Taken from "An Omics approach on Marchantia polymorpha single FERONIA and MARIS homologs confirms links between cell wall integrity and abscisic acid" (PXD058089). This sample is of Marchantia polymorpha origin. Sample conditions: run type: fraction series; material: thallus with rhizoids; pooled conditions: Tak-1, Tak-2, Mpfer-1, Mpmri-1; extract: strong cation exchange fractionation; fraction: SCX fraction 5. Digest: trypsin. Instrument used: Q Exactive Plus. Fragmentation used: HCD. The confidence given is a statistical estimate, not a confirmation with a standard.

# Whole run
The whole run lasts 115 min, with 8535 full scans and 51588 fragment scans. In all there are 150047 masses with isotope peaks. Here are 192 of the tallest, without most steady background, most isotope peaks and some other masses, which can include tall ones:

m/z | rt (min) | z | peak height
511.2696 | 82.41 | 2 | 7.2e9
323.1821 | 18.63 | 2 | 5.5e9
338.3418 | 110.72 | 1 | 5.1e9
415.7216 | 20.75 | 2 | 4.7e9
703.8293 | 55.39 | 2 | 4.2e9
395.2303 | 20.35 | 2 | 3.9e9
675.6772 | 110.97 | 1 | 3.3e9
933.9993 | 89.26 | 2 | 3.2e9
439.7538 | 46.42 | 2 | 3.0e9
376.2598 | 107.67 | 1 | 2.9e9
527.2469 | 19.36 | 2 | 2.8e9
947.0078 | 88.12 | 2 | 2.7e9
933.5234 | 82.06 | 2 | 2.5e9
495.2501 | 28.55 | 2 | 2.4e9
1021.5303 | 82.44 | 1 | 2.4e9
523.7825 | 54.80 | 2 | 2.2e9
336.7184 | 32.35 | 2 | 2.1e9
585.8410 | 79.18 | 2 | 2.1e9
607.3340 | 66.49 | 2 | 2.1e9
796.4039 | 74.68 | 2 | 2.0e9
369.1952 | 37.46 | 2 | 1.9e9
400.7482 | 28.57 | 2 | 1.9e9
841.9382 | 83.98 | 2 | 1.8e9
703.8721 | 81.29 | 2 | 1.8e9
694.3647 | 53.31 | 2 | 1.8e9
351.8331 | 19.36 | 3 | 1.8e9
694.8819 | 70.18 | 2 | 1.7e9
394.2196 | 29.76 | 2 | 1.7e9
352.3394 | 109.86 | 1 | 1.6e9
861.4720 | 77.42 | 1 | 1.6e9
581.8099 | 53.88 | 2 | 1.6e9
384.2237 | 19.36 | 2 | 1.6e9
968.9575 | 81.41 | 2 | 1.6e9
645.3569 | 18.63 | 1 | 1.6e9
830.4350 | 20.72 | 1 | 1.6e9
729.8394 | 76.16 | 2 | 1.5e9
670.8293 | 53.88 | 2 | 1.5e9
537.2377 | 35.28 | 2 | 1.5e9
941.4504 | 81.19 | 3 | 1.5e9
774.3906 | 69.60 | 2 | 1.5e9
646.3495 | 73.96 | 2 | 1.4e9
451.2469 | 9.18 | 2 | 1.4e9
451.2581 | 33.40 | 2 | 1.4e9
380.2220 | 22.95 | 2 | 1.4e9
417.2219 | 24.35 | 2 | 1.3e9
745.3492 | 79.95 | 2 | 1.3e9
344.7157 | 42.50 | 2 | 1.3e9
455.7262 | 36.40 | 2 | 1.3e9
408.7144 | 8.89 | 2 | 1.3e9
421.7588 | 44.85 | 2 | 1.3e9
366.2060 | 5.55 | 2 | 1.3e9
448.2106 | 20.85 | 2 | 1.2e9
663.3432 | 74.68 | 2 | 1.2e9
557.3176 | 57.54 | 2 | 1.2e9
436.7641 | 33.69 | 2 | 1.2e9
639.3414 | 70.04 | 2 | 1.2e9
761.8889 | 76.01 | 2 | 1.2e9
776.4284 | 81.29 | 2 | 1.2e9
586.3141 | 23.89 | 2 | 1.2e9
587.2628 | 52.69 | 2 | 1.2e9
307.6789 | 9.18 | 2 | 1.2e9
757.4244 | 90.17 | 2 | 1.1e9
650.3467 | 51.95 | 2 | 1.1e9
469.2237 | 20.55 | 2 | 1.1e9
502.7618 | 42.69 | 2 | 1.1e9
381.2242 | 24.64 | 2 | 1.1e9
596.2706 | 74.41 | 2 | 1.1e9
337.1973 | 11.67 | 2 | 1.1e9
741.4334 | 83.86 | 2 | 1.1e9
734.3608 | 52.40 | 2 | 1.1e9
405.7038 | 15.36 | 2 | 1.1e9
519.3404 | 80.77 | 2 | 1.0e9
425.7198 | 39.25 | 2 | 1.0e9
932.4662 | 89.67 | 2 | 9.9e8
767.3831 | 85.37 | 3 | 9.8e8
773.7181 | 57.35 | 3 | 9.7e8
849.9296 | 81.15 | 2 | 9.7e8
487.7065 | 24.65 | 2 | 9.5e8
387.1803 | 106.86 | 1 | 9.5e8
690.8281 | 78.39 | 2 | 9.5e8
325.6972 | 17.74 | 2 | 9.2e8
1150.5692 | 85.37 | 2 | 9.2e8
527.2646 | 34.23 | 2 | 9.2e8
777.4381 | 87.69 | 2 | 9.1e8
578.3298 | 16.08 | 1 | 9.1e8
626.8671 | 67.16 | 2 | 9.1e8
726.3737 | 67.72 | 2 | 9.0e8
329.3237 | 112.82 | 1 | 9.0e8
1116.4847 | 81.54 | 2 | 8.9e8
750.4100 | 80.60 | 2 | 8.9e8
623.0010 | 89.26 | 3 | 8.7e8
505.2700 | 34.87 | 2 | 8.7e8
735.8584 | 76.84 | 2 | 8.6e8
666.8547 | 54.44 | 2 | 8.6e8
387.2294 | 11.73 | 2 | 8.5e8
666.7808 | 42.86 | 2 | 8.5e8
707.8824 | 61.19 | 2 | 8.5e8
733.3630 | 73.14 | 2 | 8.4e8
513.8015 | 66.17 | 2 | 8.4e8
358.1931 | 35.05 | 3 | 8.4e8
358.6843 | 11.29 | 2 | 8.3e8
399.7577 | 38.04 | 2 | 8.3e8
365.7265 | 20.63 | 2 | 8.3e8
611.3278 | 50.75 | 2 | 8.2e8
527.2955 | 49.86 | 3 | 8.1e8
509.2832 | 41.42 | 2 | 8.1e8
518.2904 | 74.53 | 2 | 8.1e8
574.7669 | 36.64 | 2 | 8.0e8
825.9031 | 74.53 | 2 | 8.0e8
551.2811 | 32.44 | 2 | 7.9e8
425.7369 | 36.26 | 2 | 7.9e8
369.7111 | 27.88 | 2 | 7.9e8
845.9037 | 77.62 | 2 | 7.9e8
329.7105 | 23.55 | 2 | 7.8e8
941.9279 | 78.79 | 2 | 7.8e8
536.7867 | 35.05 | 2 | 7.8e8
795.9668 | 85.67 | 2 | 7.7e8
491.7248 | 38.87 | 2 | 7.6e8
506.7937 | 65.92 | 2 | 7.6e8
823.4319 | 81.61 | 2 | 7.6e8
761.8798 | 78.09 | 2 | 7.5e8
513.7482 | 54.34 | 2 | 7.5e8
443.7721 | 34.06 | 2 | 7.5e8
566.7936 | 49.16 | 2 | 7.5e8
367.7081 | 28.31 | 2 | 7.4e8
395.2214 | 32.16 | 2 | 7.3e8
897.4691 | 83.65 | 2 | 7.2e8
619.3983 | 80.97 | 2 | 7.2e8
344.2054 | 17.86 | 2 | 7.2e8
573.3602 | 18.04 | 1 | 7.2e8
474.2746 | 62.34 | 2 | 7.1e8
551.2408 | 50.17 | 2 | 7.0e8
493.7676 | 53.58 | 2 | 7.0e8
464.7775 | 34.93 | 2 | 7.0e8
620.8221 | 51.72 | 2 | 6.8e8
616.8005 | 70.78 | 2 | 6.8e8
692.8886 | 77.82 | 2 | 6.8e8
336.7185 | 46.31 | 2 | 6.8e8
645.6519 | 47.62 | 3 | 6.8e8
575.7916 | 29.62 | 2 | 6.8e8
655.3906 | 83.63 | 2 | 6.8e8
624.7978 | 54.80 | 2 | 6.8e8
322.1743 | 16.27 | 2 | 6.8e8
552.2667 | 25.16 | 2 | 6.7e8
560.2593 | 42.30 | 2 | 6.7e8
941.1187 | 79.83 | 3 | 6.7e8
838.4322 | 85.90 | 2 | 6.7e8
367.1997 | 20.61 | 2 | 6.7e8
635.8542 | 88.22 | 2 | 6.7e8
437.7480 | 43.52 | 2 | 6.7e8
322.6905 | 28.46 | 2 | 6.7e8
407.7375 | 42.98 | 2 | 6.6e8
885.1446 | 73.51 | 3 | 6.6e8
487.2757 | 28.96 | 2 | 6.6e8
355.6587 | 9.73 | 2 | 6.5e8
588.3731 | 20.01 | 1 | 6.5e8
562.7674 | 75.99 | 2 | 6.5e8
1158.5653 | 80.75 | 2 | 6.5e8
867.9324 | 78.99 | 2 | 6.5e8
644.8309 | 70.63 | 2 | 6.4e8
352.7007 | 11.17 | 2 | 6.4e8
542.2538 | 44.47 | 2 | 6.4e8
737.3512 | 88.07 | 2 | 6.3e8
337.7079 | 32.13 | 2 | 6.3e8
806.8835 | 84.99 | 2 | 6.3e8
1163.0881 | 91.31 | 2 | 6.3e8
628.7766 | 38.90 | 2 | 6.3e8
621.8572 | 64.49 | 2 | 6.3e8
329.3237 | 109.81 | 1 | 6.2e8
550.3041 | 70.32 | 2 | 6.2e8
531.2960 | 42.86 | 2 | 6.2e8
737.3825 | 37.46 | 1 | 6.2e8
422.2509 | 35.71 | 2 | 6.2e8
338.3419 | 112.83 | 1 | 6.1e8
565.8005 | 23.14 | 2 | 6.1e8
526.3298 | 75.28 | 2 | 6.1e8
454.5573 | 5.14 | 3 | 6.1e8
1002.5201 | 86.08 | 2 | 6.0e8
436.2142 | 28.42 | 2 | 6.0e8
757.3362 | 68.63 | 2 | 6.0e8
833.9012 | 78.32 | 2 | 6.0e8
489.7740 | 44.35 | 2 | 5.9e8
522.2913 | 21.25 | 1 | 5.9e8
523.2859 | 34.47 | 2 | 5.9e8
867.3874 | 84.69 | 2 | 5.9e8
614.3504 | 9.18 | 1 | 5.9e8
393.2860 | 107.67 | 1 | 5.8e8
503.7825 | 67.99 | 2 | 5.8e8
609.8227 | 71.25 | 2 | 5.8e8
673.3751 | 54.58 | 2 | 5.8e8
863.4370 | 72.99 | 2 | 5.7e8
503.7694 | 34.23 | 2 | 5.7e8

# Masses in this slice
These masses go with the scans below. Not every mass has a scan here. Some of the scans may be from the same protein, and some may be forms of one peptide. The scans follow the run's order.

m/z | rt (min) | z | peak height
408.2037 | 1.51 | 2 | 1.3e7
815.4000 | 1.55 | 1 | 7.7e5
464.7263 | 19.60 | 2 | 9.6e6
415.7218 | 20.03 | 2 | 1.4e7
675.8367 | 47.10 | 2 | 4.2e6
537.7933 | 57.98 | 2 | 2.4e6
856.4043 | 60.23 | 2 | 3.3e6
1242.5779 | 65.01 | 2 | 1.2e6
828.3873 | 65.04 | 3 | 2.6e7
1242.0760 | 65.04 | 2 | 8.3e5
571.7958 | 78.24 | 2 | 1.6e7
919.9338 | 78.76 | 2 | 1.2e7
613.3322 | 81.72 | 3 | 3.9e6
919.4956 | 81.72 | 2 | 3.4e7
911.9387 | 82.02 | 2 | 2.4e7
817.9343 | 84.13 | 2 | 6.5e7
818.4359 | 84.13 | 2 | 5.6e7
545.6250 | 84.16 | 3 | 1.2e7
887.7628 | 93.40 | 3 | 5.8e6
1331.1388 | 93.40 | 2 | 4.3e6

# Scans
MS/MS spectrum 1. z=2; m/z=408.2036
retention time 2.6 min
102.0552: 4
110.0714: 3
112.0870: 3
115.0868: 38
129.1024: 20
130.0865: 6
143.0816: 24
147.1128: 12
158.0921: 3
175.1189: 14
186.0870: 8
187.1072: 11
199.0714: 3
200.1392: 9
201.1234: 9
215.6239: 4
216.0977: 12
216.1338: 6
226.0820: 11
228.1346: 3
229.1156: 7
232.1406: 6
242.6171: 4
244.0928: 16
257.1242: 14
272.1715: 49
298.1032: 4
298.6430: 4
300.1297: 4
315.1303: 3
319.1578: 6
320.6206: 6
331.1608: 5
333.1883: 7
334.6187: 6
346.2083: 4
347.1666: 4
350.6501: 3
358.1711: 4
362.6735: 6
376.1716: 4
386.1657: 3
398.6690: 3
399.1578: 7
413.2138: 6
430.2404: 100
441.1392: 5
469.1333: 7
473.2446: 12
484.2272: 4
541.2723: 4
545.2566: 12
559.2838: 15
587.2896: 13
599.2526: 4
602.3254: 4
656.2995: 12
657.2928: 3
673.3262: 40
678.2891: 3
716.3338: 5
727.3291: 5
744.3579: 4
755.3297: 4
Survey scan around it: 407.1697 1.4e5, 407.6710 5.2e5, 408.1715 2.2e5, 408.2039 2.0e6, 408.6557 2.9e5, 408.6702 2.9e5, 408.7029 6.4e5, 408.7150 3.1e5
Assignment: AANEPSAR
Match confidence: almost certain
Matched peaks: 175.12 [y1], 333.19 [y3], 430.24 [y4], 215.62 [y4²⁺], 559.28 [y5], 673.33 [y6], 744.36 [y7], 143.08 [b2], 257.12 [b3], 386.17 [b4], 158.09 [y1-NH3], 413.21 [y4-NH3], 541.27 [y5-H2O], 656.30 [y6-NH3], 115.09 [a2], 358.17 [a4], 186.09 [int. AN], 216.10 [int. NE-CO], 226.08 [int. NE-H2O], 244.09 [int. NE], 315.13 [int. ANE], 102.06 [immonium E], 112.09 [immonium R-NH3]

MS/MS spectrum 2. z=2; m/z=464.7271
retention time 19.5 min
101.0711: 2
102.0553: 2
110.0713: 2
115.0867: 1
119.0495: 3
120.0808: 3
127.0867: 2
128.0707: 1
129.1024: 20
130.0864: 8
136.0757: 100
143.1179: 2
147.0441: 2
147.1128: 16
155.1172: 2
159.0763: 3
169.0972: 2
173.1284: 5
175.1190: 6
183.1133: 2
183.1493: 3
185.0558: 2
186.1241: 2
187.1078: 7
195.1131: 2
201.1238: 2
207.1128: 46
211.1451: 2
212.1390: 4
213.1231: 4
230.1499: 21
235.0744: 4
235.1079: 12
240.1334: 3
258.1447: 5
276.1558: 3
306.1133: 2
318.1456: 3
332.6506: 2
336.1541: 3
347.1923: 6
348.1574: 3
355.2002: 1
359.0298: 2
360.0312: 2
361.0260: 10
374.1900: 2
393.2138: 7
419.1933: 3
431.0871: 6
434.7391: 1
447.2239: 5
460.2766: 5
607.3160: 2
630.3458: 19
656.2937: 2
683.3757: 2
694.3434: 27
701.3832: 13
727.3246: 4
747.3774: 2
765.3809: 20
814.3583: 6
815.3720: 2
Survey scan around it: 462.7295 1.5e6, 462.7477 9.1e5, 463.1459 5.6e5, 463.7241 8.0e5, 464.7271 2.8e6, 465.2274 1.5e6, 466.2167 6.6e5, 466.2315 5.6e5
Assignment: YASM[Oxidation]LAEK
Match confidence: almost certain
Matched peaks: 147.11 [y1], 276.16 [y2], 347.19 [y3], 460.28 [y4], 607.32 [y5], 694.34 [y6], 765.38 [y7], 235.11 [b2], 129.10 [y1-H2O], 130.09 [y1-NH3], 258.14 [y2-H2O], 630.35 [y6-CH4SO], 701.38 [y7-CH4SO], 747.38 [y7-H2O], 374.19 [y7-H2O²⁺], 207.11 [a2], 159.08 [int. AS], 235.07 [int. SM[Oxidation]], 306.11 [int. ASM[Oxidation]], 348.16 [int. SM[Oxidation]L], 419.19 [int. ASM[Oxidation]L], 102.06 [immonium E], 136.08 [immonium Y]

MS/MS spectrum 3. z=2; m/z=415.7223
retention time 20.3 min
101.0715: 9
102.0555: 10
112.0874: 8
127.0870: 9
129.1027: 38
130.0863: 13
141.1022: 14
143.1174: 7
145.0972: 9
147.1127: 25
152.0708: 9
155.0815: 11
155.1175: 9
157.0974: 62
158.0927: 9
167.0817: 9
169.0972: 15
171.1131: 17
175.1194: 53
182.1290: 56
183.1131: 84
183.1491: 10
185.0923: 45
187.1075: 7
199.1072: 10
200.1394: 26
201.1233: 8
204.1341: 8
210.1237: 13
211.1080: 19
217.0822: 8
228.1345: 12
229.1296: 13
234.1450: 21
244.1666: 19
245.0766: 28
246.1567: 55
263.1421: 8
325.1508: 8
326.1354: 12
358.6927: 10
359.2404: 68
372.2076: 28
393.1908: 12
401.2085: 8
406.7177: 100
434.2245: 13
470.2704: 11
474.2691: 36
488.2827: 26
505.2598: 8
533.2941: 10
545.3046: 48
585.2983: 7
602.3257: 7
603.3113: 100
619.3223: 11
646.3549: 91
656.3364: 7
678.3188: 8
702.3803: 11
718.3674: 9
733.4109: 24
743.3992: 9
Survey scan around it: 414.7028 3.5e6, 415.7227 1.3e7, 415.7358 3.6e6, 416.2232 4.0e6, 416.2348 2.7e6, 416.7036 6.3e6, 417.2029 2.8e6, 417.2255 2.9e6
Assignment: QVDELAR
Match confidence: highly likely
Matched peaks: 175.12 [y1], 246.16 [y2], 359.24 [y3], 488.28 [y4], 603.31 [y5], 702.38 [y6], 228.13 [b2], 158.09 [y1-NH3], 229.13 [y2-NH3], 470.27 [y4-H2O], 210.12 [b2-H2O], 211.11 [b2-NH3], 325.15 [b3-H2O], 326.14 [b3-NH3], 101.07 [a1], 200.14 [a2], 406.72 [parent-H2O²⁺], 102.06 [immonium E], 112.09 [immonium R-NH3]

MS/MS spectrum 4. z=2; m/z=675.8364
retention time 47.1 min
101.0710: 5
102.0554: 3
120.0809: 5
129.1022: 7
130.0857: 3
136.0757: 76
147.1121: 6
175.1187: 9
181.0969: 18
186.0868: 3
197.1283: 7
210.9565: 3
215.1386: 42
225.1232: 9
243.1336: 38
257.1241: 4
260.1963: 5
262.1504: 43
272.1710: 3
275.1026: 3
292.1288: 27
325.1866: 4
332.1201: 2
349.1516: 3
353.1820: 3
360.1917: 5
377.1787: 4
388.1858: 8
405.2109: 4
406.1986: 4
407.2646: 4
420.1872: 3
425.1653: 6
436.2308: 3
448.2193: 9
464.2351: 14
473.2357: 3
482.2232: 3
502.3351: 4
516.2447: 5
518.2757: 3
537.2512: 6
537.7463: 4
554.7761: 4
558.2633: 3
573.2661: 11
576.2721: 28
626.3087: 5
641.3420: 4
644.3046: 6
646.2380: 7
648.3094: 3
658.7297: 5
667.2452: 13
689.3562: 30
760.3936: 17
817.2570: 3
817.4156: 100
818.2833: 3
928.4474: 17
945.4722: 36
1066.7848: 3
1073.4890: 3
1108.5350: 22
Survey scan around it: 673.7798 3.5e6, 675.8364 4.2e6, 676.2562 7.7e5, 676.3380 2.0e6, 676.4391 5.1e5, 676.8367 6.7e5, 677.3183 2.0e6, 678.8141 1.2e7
Assignment: ELYQGAIQADSR
Match confidence: almost certain
Matched peaks: 175.12 [y1], 262.15 [y2], 377.18 [y3], 448.22 [y4], 576.27 [y5], 689.36 [y6], 760.39 [y7], 817.42 [y8], 945.47 [y9], 473.24 [y9²⁺], 1108.54 [y10], 554.78 [y10²⁺], 243.13 [b2], 406.20 [b3], 558.26 [y5-H2O], 928.45 [y9-NH3], 464.24 [y9-H2O²⁺], 225.12 [b2-H2O], 388.19 [b3-H2O], 516.24 [b4-H2O], 573.27 [b5-H2O], 644.30 [b6-H2O], 102.06 [a1], 215.14 [a2], 186.09 [int. QG], 257.12 [int. QGA], 292.13 [int. YQ], 349.15 [int. YQG], 405.21 [int. LYQ], 420.19 [int. YQGA], 101.07 [immonium Q], 136.08 [immonium Y]

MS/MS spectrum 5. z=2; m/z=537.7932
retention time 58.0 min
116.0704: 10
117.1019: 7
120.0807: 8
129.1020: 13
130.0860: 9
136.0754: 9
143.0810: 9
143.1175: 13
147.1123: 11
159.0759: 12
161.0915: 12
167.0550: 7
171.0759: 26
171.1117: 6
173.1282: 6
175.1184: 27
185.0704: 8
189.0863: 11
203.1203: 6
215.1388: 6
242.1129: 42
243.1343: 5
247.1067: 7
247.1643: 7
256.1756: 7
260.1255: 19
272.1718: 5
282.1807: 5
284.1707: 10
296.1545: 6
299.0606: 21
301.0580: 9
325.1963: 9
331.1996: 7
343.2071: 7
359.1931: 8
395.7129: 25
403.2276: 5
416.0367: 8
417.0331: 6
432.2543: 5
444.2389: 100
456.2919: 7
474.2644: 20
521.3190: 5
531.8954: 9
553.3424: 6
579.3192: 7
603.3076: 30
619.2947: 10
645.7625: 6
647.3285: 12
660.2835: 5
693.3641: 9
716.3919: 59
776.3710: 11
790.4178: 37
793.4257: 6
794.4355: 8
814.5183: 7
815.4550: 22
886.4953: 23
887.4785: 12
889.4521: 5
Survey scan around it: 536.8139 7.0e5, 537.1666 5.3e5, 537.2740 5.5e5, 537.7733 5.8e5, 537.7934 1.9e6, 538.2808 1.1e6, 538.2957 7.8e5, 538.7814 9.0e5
Assignment: STAVLEAIDR
Match confidence: almost certain
Matched peaks: 175.12 [y1], 403.23 [y3], 474.26 [y4], 603.31 [y5], 716.39 [y6], 815.46 [y7], 886.50 [y8], 189.09 [b2], 260.13 [b3], 359.19 [b4], 171.08 [b2-H2O], 242.11 [b3-H2O], 161.09 [a2]

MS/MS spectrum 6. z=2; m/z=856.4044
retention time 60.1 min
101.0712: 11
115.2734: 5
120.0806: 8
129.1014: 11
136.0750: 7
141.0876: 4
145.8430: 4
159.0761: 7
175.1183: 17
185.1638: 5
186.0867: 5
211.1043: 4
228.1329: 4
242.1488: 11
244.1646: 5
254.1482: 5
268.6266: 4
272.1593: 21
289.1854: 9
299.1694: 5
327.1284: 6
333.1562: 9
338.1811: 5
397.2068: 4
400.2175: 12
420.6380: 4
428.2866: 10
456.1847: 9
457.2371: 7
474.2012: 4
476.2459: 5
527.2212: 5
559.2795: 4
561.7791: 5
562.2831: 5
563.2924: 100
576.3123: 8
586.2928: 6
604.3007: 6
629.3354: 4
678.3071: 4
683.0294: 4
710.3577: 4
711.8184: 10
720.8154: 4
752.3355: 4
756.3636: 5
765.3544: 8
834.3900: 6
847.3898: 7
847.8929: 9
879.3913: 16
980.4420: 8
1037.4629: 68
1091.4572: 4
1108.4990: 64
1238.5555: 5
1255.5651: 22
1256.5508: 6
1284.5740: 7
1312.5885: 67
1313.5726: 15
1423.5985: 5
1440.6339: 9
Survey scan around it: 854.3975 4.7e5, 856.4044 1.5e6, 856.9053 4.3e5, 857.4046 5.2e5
Assignment: TGLQGFAGTNSDPQYR
Match confidence: almost certain
Matched peaks: 175.12 [y1], 338.18 [y2], 563.29 [y4], 765.35 [y6], 879.39 [y7], 980.44 [y8], 1037.46 [y9], 1108.50 [y10], 1255.57 [y11], 1312.59 [y12], 1440.63 [y13], 159.08 [b2], 272.16 [b3], 400.22 [b4], 457.24 [b5], 604.30 [b6], 711.82 [y13-H2O²⁺], 254.15 [b3-H2O], 586.29 [b6-H2O], 244.16 [a3], 576.31 [a6], 847.39 [parent-H2O²⁺], 847.89 [parent-NH3²⁺], 186.09 [int. QG], 242.15 [int. LQ], 299.17 [int. GLQ], 333.16 [int. QGF], 101.07 [immonium Q], 120.08 [immonium F], 136.08 [immonium Y]

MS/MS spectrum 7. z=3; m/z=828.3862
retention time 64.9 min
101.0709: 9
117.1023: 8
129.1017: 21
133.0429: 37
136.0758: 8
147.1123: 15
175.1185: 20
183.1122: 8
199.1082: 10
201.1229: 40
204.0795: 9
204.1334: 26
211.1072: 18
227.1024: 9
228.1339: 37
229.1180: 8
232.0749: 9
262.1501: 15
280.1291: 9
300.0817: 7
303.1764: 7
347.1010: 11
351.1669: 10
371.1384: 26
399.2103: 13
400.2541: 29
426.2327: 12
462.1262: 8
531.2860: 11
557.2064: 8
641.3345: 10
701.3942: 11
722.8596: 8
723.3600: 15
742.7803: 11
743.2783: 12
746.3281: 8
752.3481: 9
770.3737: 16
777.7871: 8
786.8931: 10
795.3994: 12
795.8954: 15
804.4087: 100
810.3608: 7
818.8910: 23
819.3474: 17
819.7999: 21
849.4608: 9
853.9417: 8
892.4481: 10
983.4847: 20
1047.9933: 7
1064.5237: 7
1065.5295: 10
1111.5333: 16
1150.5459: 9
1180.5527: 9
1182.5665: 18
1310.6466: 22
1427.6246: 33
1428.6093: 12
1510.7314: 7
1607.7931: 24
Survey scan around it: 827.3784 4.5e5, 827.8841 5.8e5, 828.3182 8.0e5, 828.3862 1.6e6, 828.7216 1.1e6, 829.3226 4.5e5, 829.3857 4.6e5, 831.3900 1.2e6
Assignment: EVC[Carbamidomethyl]ADDSVPTVQAQNVEELHSR
Match confidence: almost certain
Matched peaks: 175.12 [y1], 262.15 [y2], 399.21 [y3], 641.33 [y5], 770.37 [y6], 983.48 [y8], 1111.53 [y9], 1182.57 [y10], 1310.65 [y11], 1510.73 [y13], 1607.79 [y14], 804.41 [y14²⁺], 853.94 [y15²⁺], 1047.99 [y19²⁺], 752.35 [y20³⁺], 229.12 [b2], 795.40 [y14-H2O²⁺], 795.90 [y14-NH3²⁺], 211.11 [b2-H2O], 371.14 [b3-H2O], 557.21 [b5-H2O], 201.12 [a2], 199.11 [int. PT], 204.08 [int. C[Carbamidomethyl]A-CO], 228.13 [int. VQ], 232.07 [int. C[Carbamidomethyl]A], 347.10 [int. C[Carbamidomethyl]AD], 426.23 [int. PTVQ], 462.13 [int. C[Carbamidomethyl]ADD], 101.07 [immonium Q], 133.04 [immonium C(cam)]

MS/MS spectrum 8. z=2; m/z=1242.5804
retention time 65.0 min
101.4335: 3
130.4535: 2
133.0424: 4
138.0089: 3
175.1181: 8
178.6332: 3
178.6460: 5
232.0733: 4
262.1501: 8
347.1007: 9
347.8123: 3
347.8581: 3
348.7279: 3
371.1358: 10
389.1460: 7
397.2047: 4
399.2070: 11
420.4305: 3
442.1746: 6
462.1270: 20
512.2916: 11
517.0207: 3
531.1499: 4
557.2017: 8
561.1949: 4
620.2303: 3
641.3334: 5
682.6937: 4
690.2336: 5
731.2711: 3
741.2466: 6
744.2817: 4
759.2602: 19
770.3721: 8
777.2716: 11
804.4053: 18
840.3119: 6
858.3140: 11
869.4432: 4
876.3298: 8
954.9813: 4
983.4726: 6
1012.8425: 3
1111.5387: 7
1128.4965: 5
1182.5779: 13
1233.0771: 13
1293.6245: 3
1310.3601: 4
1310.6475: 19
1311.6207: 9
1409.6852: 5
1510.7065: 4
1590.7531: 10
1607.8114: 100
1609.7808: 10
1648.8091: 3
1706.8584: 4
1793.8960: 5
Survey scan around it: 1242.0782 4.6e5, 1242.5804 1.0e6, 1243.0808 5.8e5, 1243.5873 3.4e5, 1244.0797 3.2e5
Assignment: EVC[Carbamidomethyl]ADDSVPTVQAQNVEELHSR picked at isotope +1
Match confidence: almost certain
Matched peaks: 175.12 [y1], 262.15 [y2], 399.21 [y3], 512.29 [y4], 641.33 [y5], 770.37 [y6], 869.44 [y7], 983.47 [y8], 1111.54 [y9], 1182.58 [y10], 1310.65 [y11], 1409.69 [y12], 1607.81 [y14], 804.41 [y14²⁺], 1706.86 [y15], 1793.90 [y16], 954.98 [y17²⁺], 389.15 [b3], 690.23 [b6], 777.27 [b7], 876.33 [b8], 1293.62 [y11-NH3], 1590.75 [y14-NH3], 371.14 [b3-H2O], 442.17 [b4-H2O], 557.20 [b5-H2O], 759.26 [b7-H2O], 858.31 [b8-H2O], 1233.08 [parent-H2O²⁺], 232.07 [int. C[Carbamidomethyl]A], 347.10 [int. C[Carbamidomethyl]AD], 462.13 [int. C[Carbamidomethyl]ADD], 133.04 [immonium C(cam)]

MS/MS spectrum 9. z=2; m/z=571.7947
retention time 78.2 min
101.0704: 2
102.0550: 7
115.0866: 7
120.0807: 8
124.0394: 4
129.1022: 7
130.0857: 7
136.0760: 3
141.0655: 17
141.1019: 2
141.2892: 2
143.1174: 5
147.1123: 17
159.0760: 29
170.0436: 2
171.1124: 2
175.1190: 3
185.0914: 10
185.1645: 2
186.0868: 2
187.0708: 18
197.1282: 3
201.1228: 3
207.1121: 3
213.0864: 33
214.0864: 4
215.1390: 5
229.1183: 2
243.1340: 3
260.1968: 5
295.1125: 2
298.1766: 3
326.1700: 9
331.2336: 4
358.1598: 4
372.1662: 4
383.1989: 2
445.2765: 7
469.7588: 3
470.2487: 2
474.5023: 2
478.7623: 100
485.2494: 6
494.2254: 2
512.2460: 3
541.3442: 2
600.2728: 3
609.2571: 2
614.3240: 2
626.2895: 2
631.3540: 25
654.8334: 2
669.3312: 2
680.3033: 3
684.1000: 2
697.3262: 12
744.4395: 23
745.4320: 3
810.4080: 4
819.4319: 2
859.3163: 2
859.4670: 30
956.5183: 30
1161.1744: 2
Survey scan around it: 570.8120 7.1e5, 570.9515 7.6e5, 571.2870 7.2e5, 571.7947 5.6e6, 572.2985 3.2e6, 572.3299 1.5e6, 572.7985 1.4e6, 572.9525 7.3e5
Assignment: GEPDIWNAIK
Match confidence: almost certain
Matched peaks: 147.11 [y1], 260.20 [y2], 331.23 [y3], 445.28 [y4], 631.35 [y5], 744.44 [y6], 859.47 [y7], 956.52 [y8], 478.76 [y8²⁺], 187.07 [b2], 129.10 [y1-H2O], 130.09 [y1-NH3], 614.32 [y5-NH3], 469.76 [y8-H2O²⁺], 470.25 [y8-NH3²⁺], 494.23 [b5-H2O], 680.30 [b6-H2O], 159.08 [a2], 185.09 [int. PD-CO], 186.09 [int. NA], 201.12 [int. DI-CO], 213.09 [int. PD], 229.12 [int. DI], 326.17 [int. PDI], 372.17 [int. WNA], 485.25 [int. IWNA], 512.25 [int. PDIW], 626.29 [int. PDIWN], 697.33 [int. PDIWNA], 102.06 [immonium E]

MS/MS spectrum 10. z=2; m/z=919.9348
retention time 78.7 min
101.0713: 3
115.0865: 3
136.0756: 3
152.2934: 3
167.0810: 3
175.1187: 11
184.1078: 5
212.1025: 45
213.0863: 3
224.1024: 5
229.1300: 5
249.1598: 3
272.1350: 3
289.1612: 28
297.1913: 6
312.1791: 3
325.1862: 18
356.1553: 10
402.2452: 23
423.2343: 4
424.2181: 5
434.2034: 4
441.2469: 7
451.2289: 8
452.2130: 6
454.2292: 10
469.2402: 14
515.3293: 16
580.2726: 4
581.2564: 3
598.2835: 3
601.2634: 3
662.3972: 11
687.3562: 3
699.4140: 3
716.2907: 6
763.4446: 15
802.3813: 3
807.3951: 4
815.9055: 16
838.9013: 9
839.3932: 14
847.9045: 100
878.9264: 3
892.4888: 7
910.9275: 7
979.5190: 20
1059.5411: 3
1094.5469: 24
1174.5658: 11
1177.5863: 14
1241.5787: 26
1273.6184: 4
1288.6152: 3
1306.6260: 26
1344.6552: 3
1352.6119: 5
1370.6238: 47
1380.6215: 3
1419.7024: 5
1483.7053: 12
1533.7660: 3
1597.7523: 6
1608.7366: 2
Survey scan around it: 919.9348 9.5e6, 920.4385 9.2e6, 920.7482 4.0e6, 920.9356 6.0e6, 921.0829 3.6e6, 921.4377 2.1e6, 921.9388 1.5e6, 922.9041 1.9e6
Assignment: GSPNIEM[Oxidation]DSETFLINR
Match confidence: almost certain
Matched peaks: 175.12 [y1], 289.16 [y2], 402.25 [y3], 515.33 [y4], 662.40 [y5], 763.44 [y6], 892.49 [y7], 979.52 [y8], 1094.55 [y9], 1241.58 [y10], 1370.62 [y11], 1483.71 [y12], 1597.75 [y13], 847.90 [y14²⁺], 356.16 [b4], 469.24 [b5], 598.28 [b6], 272.14 [y2-NH3], 1177.59 [y10-CH4SO], 1306.63 [y11-CH4SO], 1352.61 [y11-H2O], 1419.70 [y12-CH4SO], 815.91 [y14-CH4SO²⁺], 838.90 [y14-H2O²⁺], 839.39 [y14-NH3²⁺], 224.10 [b3-H2O], 451.23 [b5-H2O], 452.21 [b5-NH3], 580.27 [b6-H2O], 581.26 [b6-NH3], 441.25 [a5], 910.93 [parent-H2O²⁺], 184.11 [int. PN-CO], 212.10 [int. PN], 325.19 [int. PNI], 454.23 [int. PNIE], 601.26 [int. PNIEM[Oxidation]], 716.29 [int. PNIEM[Oxidation]D]

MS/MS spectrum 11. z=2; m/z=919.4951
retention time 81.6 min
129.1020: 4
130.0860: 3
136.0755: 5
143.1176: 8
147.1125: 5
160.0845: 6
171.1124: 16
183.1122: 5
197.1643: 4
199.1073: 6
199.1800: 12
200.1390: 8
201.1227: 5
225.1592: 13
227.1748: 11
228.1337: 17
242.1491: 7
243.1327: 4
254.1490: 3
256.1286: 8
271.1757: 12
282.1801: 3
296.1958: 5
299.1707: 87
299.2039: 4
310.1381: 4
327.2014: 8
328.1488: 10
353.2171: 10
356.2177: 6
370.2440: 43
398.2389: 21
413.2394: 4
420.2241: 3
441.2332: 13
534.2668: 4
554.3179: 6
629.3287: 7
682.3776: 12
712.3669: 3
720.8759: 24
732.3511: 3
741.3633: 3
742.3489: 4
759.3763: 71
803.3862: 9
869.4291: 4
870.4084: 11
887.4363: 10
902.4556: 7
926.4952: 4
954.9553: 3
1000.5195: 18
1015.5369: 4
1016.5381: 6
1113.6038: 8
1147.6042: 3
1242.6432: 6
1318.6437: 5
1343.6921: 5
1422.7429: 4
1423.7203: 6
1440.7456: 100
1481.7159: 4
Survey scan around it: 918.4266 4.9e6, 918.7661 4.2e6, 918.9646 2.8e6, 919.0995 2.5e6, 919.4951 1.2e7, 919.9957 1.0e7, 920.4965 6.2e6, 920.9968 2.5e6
Assignment: AVAGVPTEILQPQNSWK
Match confidence: almost certain
Matched peaks: 147.11 [y1], 420.22 [y3], 534.27 [y4], 759.38 [y6], 887.44 [y7], 1000.52 [y8], 1113.60 [y9], 1242.64 [y10], 1343.69 [y11], 1440.75 [y12], 720.88 [y12²⁺], 171.11 [b2], 242.15 [b3], 299.17 [b4], 398.24 [b5], 129.10 [y1-H2O], 130.09 [y1-NH3], 741.36 [y6-H2O], 742.35 [y6-NH3], 869.43 [y7-H2O], 870.41 [y7-NH3], 1422.74 [y12-H2O], 1423.72 [y12-NH3], 712.37 [y12-NH3²⁺], 143.12 [a2], 271.18 [a4], 370.24 [a5], 199.11 [int. PT], 228.13 [int. VAG], 243.13 [int. EI], 254.15 [int. GVP], 310.14 [int. PTE-H2O], 327.20 [int. VAGV], 328.15 [int. PTE], 441.23 [int. PTEI], 554.32 [int. PTEIL], 682.38 [int. PTEILQ]
Looks chimeric with: LLEYGNMLVAEQDNVK/2 at m/z 918.47, with 227.17 [b2], 356.22 [b3], 732.35 [y6], 803.39 [y7], 902.46 [y8], 1015.54 [y9]

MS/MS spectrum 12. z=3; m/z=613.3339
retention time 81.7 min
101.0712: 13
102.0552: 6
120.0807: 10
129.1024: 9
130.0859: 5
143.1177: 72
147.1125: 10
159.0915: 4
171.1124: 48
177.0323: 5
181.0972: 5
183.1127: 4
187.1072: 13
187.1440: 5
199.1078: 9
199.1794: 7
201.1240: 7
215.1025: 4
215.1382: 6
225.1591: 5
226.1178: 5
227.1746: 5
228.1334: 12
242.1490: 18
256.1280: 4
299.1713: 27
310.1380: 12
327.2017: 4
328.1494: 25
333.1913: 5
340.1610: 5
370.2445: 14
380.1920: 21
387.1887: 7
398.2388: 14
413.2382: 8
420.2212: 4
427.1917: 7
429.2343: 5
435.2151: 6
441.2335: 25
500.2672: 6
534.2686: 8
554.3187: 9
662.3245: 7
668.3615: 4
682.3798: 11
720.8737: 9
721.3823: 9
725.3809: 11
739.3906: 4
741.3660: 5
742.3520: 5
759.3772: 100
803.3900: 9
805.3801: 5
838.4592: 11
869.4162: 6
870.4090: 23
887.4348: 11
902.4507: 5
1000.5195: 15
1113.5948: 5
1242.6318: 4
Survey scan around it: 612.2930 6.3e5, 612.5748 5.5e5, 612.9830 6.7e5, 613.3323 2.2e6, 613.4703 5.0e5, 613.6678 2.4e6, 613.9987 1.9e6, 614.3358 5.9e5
Same neutral mass as scan 11, in a different charge state and at about the same time. Recurring here: scan 11's y1, y3, y4, y6, y7, y8, y9 and y12²⁺.
Assignment: AVAGVPTEILQPQNSWK
Match confidence: almost certain
Matched peaks: 147.11 [y1], 333.19 [y2], 420.22 [y3], 534.27 [y4], 662.32 [y5], 759.38 [y6], 380.19 [y6²⁺], 887.43 [y7], 1000.52 [y8], 1113.59 [y9], 720.87 [y12²⁺], 171.11 [b2], 242.15 [b3], 299.17 [b4], 398.24 [b5], 725.38 [b8], 838.46 [b9], 129.10 [y1-H2O], 130.09 [y1-NH3], 741.37 [y6-H2O], 742.35 [y6-NH3], 869.42 [y7-H2O], 870.41 [y7-NH3], 435.22 [y7-H2O²⁺], 143.12 [a2], 370.24 [a5], 181.10 [int. PT-H2O], 199.11 [int. PT], 199.18 [int. IL-CO], 226.12 [int. QP], 227.17 [int. IL], 228.13 [int. VAG], 310.14 [int. PTE-H2O], 327.20 [int. VAGV], 328.15 [int. PTE], 340.16 [int. PQN], 427.19 [int. PQNS], 441.23 [int. PTEI], 554.32 [int. PTEIL], 682.38 [int. PTEILQ], 101.07 [immonium Q], 102.06 [immonium E], 159.09 [immonium W]

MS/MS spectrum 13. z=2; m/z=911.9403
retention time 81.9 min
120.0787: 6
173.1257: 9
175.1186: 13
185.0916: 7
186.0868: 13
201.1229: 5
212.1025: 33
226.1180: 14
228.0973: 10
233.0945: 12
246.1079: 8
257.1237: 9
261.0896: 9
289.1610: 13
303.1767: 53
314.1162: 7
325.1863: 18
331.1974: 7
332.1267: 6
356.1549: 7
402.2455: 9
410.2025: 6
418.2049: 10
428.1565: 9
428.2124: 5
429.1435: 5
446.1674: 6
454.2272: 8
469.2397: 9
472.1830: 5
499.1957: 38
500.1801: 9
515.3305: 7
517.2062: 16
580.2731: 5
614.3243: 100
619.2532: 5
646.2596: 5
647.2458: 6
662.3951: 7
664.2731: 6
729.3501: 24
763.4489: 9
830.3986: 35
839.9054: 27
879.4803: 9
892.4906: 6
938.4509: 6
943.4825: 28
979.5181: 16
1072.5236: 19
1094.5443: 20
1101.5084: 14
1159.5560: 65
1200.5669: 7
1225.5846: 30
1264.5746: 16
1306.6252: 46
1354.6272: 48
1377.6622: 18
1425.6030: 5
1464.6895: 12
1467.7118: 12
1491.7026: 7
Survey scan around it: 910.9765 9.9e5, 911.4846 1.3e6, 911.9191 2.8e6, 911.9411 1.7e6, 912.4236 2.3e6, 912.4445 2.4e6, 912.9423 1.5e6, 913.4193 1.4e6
Compared with scan 10, the neutral mass is about 15.99 Da lighter. The peaks in common include scan 10's y2, y3, y4, y5, y6, y7, y8 and y9. Shifted by that mass, divided by the ion's charge: that scan's y10 to 1225.58, y11 to 1354.63, y12 to 1467.71, y14²⁺ to 839.91.
Assignment: GSPNIEMDSETFLINR
Match confidence: almost certain
Matched peaks: 175.12 [y1], 289.16 [y2], 402.25 [y3], 515.33 [y4], 662.40 [y5], 763.45 [y6], 892.49 [y7], 979.52 [y8], 1094.54 [y9], 1225.58 [y10], 1354.63 [y11], 1467.71 [y12], 839.91 [y14²⁺], 356.15 [b4], 469.24 [b5], 580.27 [b6-H2O], 325.19 [int. PNI], 454.23 [int. PNIE], 120.08 [immonium F]

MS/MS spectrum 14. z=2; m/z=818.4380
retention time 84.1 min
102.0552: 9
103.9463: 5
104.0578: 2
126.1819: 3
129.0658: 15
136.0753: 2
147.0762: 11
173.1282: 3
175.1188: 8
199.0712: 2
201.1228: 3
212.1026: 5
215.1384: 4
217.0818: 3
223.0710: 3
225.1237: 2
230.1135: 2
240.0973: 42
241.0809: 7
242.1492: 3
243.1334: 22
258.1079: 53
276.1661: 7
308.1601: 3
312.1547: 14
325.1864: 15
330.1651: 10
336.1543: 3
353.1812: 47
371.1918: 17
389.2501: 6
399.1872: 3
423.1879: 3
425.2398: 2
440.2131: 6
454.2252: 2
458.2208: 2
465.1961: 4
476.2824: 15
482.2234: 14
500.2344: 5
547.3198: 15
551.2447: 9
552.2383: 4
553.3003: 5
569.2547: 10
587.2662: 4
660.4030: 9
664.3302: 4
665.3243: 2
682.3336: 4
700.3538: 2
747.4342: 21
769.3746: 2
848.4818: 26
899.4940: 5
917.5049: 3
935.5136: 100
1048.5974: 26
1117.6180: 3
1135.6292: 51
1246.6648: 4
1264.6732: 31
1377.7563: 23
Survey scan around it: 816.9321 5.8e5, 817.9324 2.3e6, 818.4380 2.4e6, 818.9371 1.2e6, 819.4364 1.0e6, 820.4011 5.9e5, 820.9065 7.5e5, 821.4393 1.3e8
Assignment: EQLESISTSLASLTR picked at isotope +1
Match confidence: almost certain
Matched peaks: 175.12 [y1], 276.17 [y2], 389.25 [y3], 476.28 [y4], 547.32 [y5], 660.40 [y6], 747.43 [y7], 848.48 [y8], 935.51 [y9], 1048.60 [y10], 1135.63 [y11], 1264.67 [y12], 1377.76 [y13], 258.11 [b2], 371.19 [b3], 500.23 [b4], 587.27 [b5], 700.35 [b6], 917.50 [y9-H2O], 1117.62 [y11-H2O], 1246.66 [y12-H2O], 240.10 [b2-H2O], 241.08 [b2-NH3], 353.18 [b3-H2O], 482.22 [b4-H2O], 569.25 [b5-H2O], 682.33 [b6-H2O], 769.37 [b7-H2O], 102.06 [a1], 230.11 [a2], 173.13 [int. SI-CO], 199.07 [int. ES-H2O], 201.12 [int. SI], 215.14 [int. LT], 217.08 [int. ES], 225.12 [int. LE-H2O], 242.15 [int. QL], 243.13 [int. LE], 312.15 [int. LES-H2O], 330.17 [int. LES], 458.22 [int. QLES]

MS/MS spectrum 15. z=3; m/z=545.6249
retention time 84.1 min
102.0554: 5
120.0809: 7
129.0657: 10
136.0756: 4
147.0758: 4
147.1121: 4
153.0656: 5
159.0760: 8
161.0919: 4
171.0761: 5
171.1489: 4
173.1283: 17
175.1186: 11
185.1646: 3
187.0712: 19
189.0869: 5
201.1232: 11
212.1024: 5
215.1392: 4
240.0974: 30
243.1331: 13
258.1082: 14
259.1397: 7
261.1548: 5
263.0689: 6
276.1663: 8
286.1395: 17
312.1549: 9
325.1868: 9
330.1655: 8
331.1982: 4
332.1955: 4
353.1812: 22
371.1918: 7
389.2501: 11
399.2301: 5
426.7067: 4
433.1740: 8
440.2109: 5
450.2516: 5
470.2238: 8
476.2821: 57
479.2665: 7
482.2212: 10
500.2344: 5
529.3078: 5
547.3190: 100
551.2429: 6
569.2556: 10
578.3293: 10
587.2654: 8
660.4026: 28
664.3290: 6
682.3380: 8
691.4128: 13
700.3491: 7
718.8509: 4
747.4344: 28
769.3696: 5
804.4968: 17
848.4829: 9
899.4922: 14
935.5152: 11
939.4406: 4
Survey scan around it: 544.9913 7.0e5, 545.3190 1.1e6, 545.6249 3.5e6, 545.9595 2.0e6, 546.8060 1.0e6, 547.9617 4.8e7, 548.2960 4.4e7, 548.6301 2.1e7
Assignment: EQLESISTSLASLTR
Match confidence: almost certain
Matched peaks: 175.12 [y1], 276.17 [y2], 389.25 [y3], 476.28 [y4], 547.32 [y5], 660.40 [y6], 747.43 [y7], 848.48 [y8], 935.52 [y9], 258.11 [b2], 371.19 [b3], 500.23 [b4], 587.27 [b5], 700.35 [b6], 259.14 [y2-NH3], 529.31 [y5-H2O], 240.10 [b2-H2O], 353.18 [b3-H2O], 482.22 [b4-H2O], 569.26 [b5-H2O], 682.34 [b6-H2O], 769.37 [b7-H2O], 102.06 [a1], 159.08 [int. AS], 161.09 [int. ST-CO], 171.08 [int. ST-H2O], 173.13 [int. SI-CO], 189.09 [int. ST], 201.12 [int. SI], 215.14 [int. LT], 243.13 [int. LE], 312.15 [int. LES-H2O], 330.17 [int. LES]
Looks chimeric with: DAVLLVFANK/2 at m/z 545.32, with 147.11 [y1], 187.07 [b2], 261.15 [y2], 286.14 [b3], 578.33 [y5], 691.41 [y6], 804.50 [y7]

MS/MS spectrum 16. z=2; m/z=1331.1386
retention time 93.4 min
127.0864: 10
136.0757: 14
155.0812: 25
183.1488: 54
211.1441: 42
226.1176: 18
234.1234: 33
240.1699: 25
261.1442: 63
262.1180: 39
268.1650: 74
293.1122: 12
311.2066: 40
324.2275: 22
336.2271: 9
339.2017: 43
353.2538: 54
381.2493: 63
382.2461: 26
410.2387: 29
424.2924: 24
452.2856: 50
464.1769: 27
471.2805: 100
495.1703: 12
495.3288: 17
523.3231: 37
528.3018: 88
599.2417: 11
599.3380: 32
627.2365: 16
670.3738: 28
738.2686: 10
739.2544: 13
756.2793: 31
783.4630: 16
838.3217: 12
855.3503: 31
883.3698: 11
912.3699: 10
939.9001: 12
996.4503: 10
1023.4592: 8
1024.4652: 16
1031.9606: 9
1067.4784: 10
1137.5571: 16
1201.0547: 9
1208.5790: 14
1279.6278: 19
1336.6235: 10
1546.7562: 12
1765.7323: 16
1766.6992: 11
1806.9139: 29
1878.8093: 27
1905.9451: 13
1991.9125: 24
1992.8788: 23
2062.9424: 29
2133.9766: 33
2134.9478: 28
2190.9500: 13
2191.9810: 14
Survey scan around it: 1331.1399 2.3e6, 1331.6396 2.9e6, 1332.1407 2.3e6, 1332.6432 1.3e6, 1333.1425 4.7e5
Assignment: NFSDYEVGGDSNLTHEILAAGPIIE
Match confidence: almost certain
Matched peaks: 261.14 [y2], 471.28 [y4], 528.30 [y5], 599.34 [y6], 670.37 [y7], 783.46 [y8], 1806.91 [y18], 262.12 [b2], 464.18 [b4], 627.24 [b5], 756.28 [b6], 855.35 [b7], 912.37 [b8], 1765.73 [b16], 883.37 [b16²⁺], 1878.81 [b17], 939.90 [b17²⁺], 1991.91 [b18], 996.45 [b18²⁺], 2062.94 [b19], 1031.96 [b19²⁺], 2133.98 [b20], 1067.48 [b20²⁺], 1201.05 [b23²⁺], 738.27 [b6-H2O], 739.25 [b6-NH3], 838.32 [b7-NH3], 1023.46 [b19-NH3²⁺], 234.12 [a2], 599.24 [a5], 127.09 [int. GP-CO], 155.08 [int. GP], 183.15 [int. PI-CO], 211.14 [int. PI], 226.12 [int. AGP], 268.17 [int. GPI], 293.11 [int. YE], 324.23 [int. PII], 339.20 [int. AGPI], 381.25 [int. GPII], 495.17 [int. SDYE], 136.08 [immonium Y]

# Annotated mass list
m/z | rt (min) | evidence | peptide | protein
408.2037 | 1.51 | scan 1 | AANEPSAR | phosphoenolpyruvate carboxykinase (ATP) (A0A176W4S7)
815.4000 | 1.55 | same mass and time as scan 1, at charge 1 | AANEPSAR | phosphoenolpyruvate carboxykinase (ATP) (A0A176W4S7)
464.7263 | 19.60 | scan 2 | YASM[Oxidation]LAEK | phosphoenolpyruvate carboxykinase (ATP) (A0A176W4S7)
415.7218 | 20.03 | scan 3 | QVDELAR | -
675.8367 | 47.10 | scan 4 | ELYQGAIQADSR | Uncharacterized protein (A0A176WS35)
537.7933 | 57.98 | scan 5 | STAVLEAIDR | Uncharacterized protein (A0A176WS35)
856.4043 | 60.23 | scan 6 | TGLQGFAGTNSDPQYR | Magnesium-dependent phosphatase-1 (A0A176W9G6)
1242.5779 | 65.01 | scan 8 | EVC[Carbamidomethyl]ADDSVPTVQAQNVEELHSR picked at isotope +1 | phosphoenolpyruvate carboxykinase (ATP) (A0A176W4S7)
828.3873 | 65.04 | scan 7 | EVC[Carbamidomethyl]ADDSVPTVQAQNVEELHSR | phosphoenolpyruvate carboxykinase (ATP) (A0A176W4S7)
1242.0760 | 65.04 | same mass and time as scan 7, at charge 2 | EVC[Carbamidomethyl]ADDSVPTVQAQNVEELHSR | phosphoenolpyruvate carboxykinase (ATP) (A0A176W4S7)
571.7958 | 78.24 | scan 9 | GEPDIWNAIK | phosphoenolpyruvate carboxykinase (ATP) (A0A176W4S7)
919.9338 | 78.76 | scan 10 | GSPNIEM[Oxidation]DSETFLINR | phosphoenolpyruvate carboxykinase (ATP) (A0A176W4S7)
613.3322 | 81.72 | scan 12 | AVAGVPTEILQPQNSWK | phosphoenolpyruvate carboxykinase (ATP) (A0A176W4S7)
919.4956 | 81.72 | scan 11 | AVAGVPTEILQPQNSWK | phosphoenolpyruvate carboxykinase (ATP) (A0A176W4S7)
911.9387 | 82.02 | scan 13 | GSPNIEMDSETFLINR | phosphoenolpyruvate carboxykinase (ATP) (A0A176W4S7)
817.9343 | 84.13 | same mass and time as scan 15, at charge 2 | EQLESISTSLASLTR | phosphoenolpyruvate carboxykinase (ATP) (A0A176W4S7)
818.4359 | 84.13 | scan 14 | EQLESISTSLASLTR picked at isotope +1 | phosphoenolpyruvate carboxykinase (ATP) (A0A176W4S7)
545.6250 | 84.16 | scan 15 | EQLESISTSLASLTR | phosphoenolpyruvate carboxykinase (ATP) (A0A176W4S7)
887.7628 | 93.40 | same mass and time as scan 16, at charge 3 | NFSDYEVGGDSNLTHEILAAGPIIE | phosphoenolpyruvate carboxykinase (ATP) (A0A176W4S7)
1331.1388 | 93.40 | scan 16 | NFSDYEVGGDSNLTHEILAAGPIIE | phosphoenolpyruvate carboxykinase (ATP) (A0A176W4S7)

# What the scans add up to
- Scans 1, 2, 7, 8, 9, 10, 11, 12, 13, 14, 15 and 16: 8 peptides of phosphoenolpyruvate carboxykinase (ATP) (AXG93_2351s1120, A0A176W4S7). These scans cover residues 206-227, 258-272, 298-305, 379-394, 649-658, 774-781, 842-858 and 880-904 of its 904 residues.
- Scans 4 and 5: 2 peptides of Uncharacterized protein (AXG93_1278s1120, A0A176WS35). These scans cover residues 644-655 and 818-827 of its 855 residues.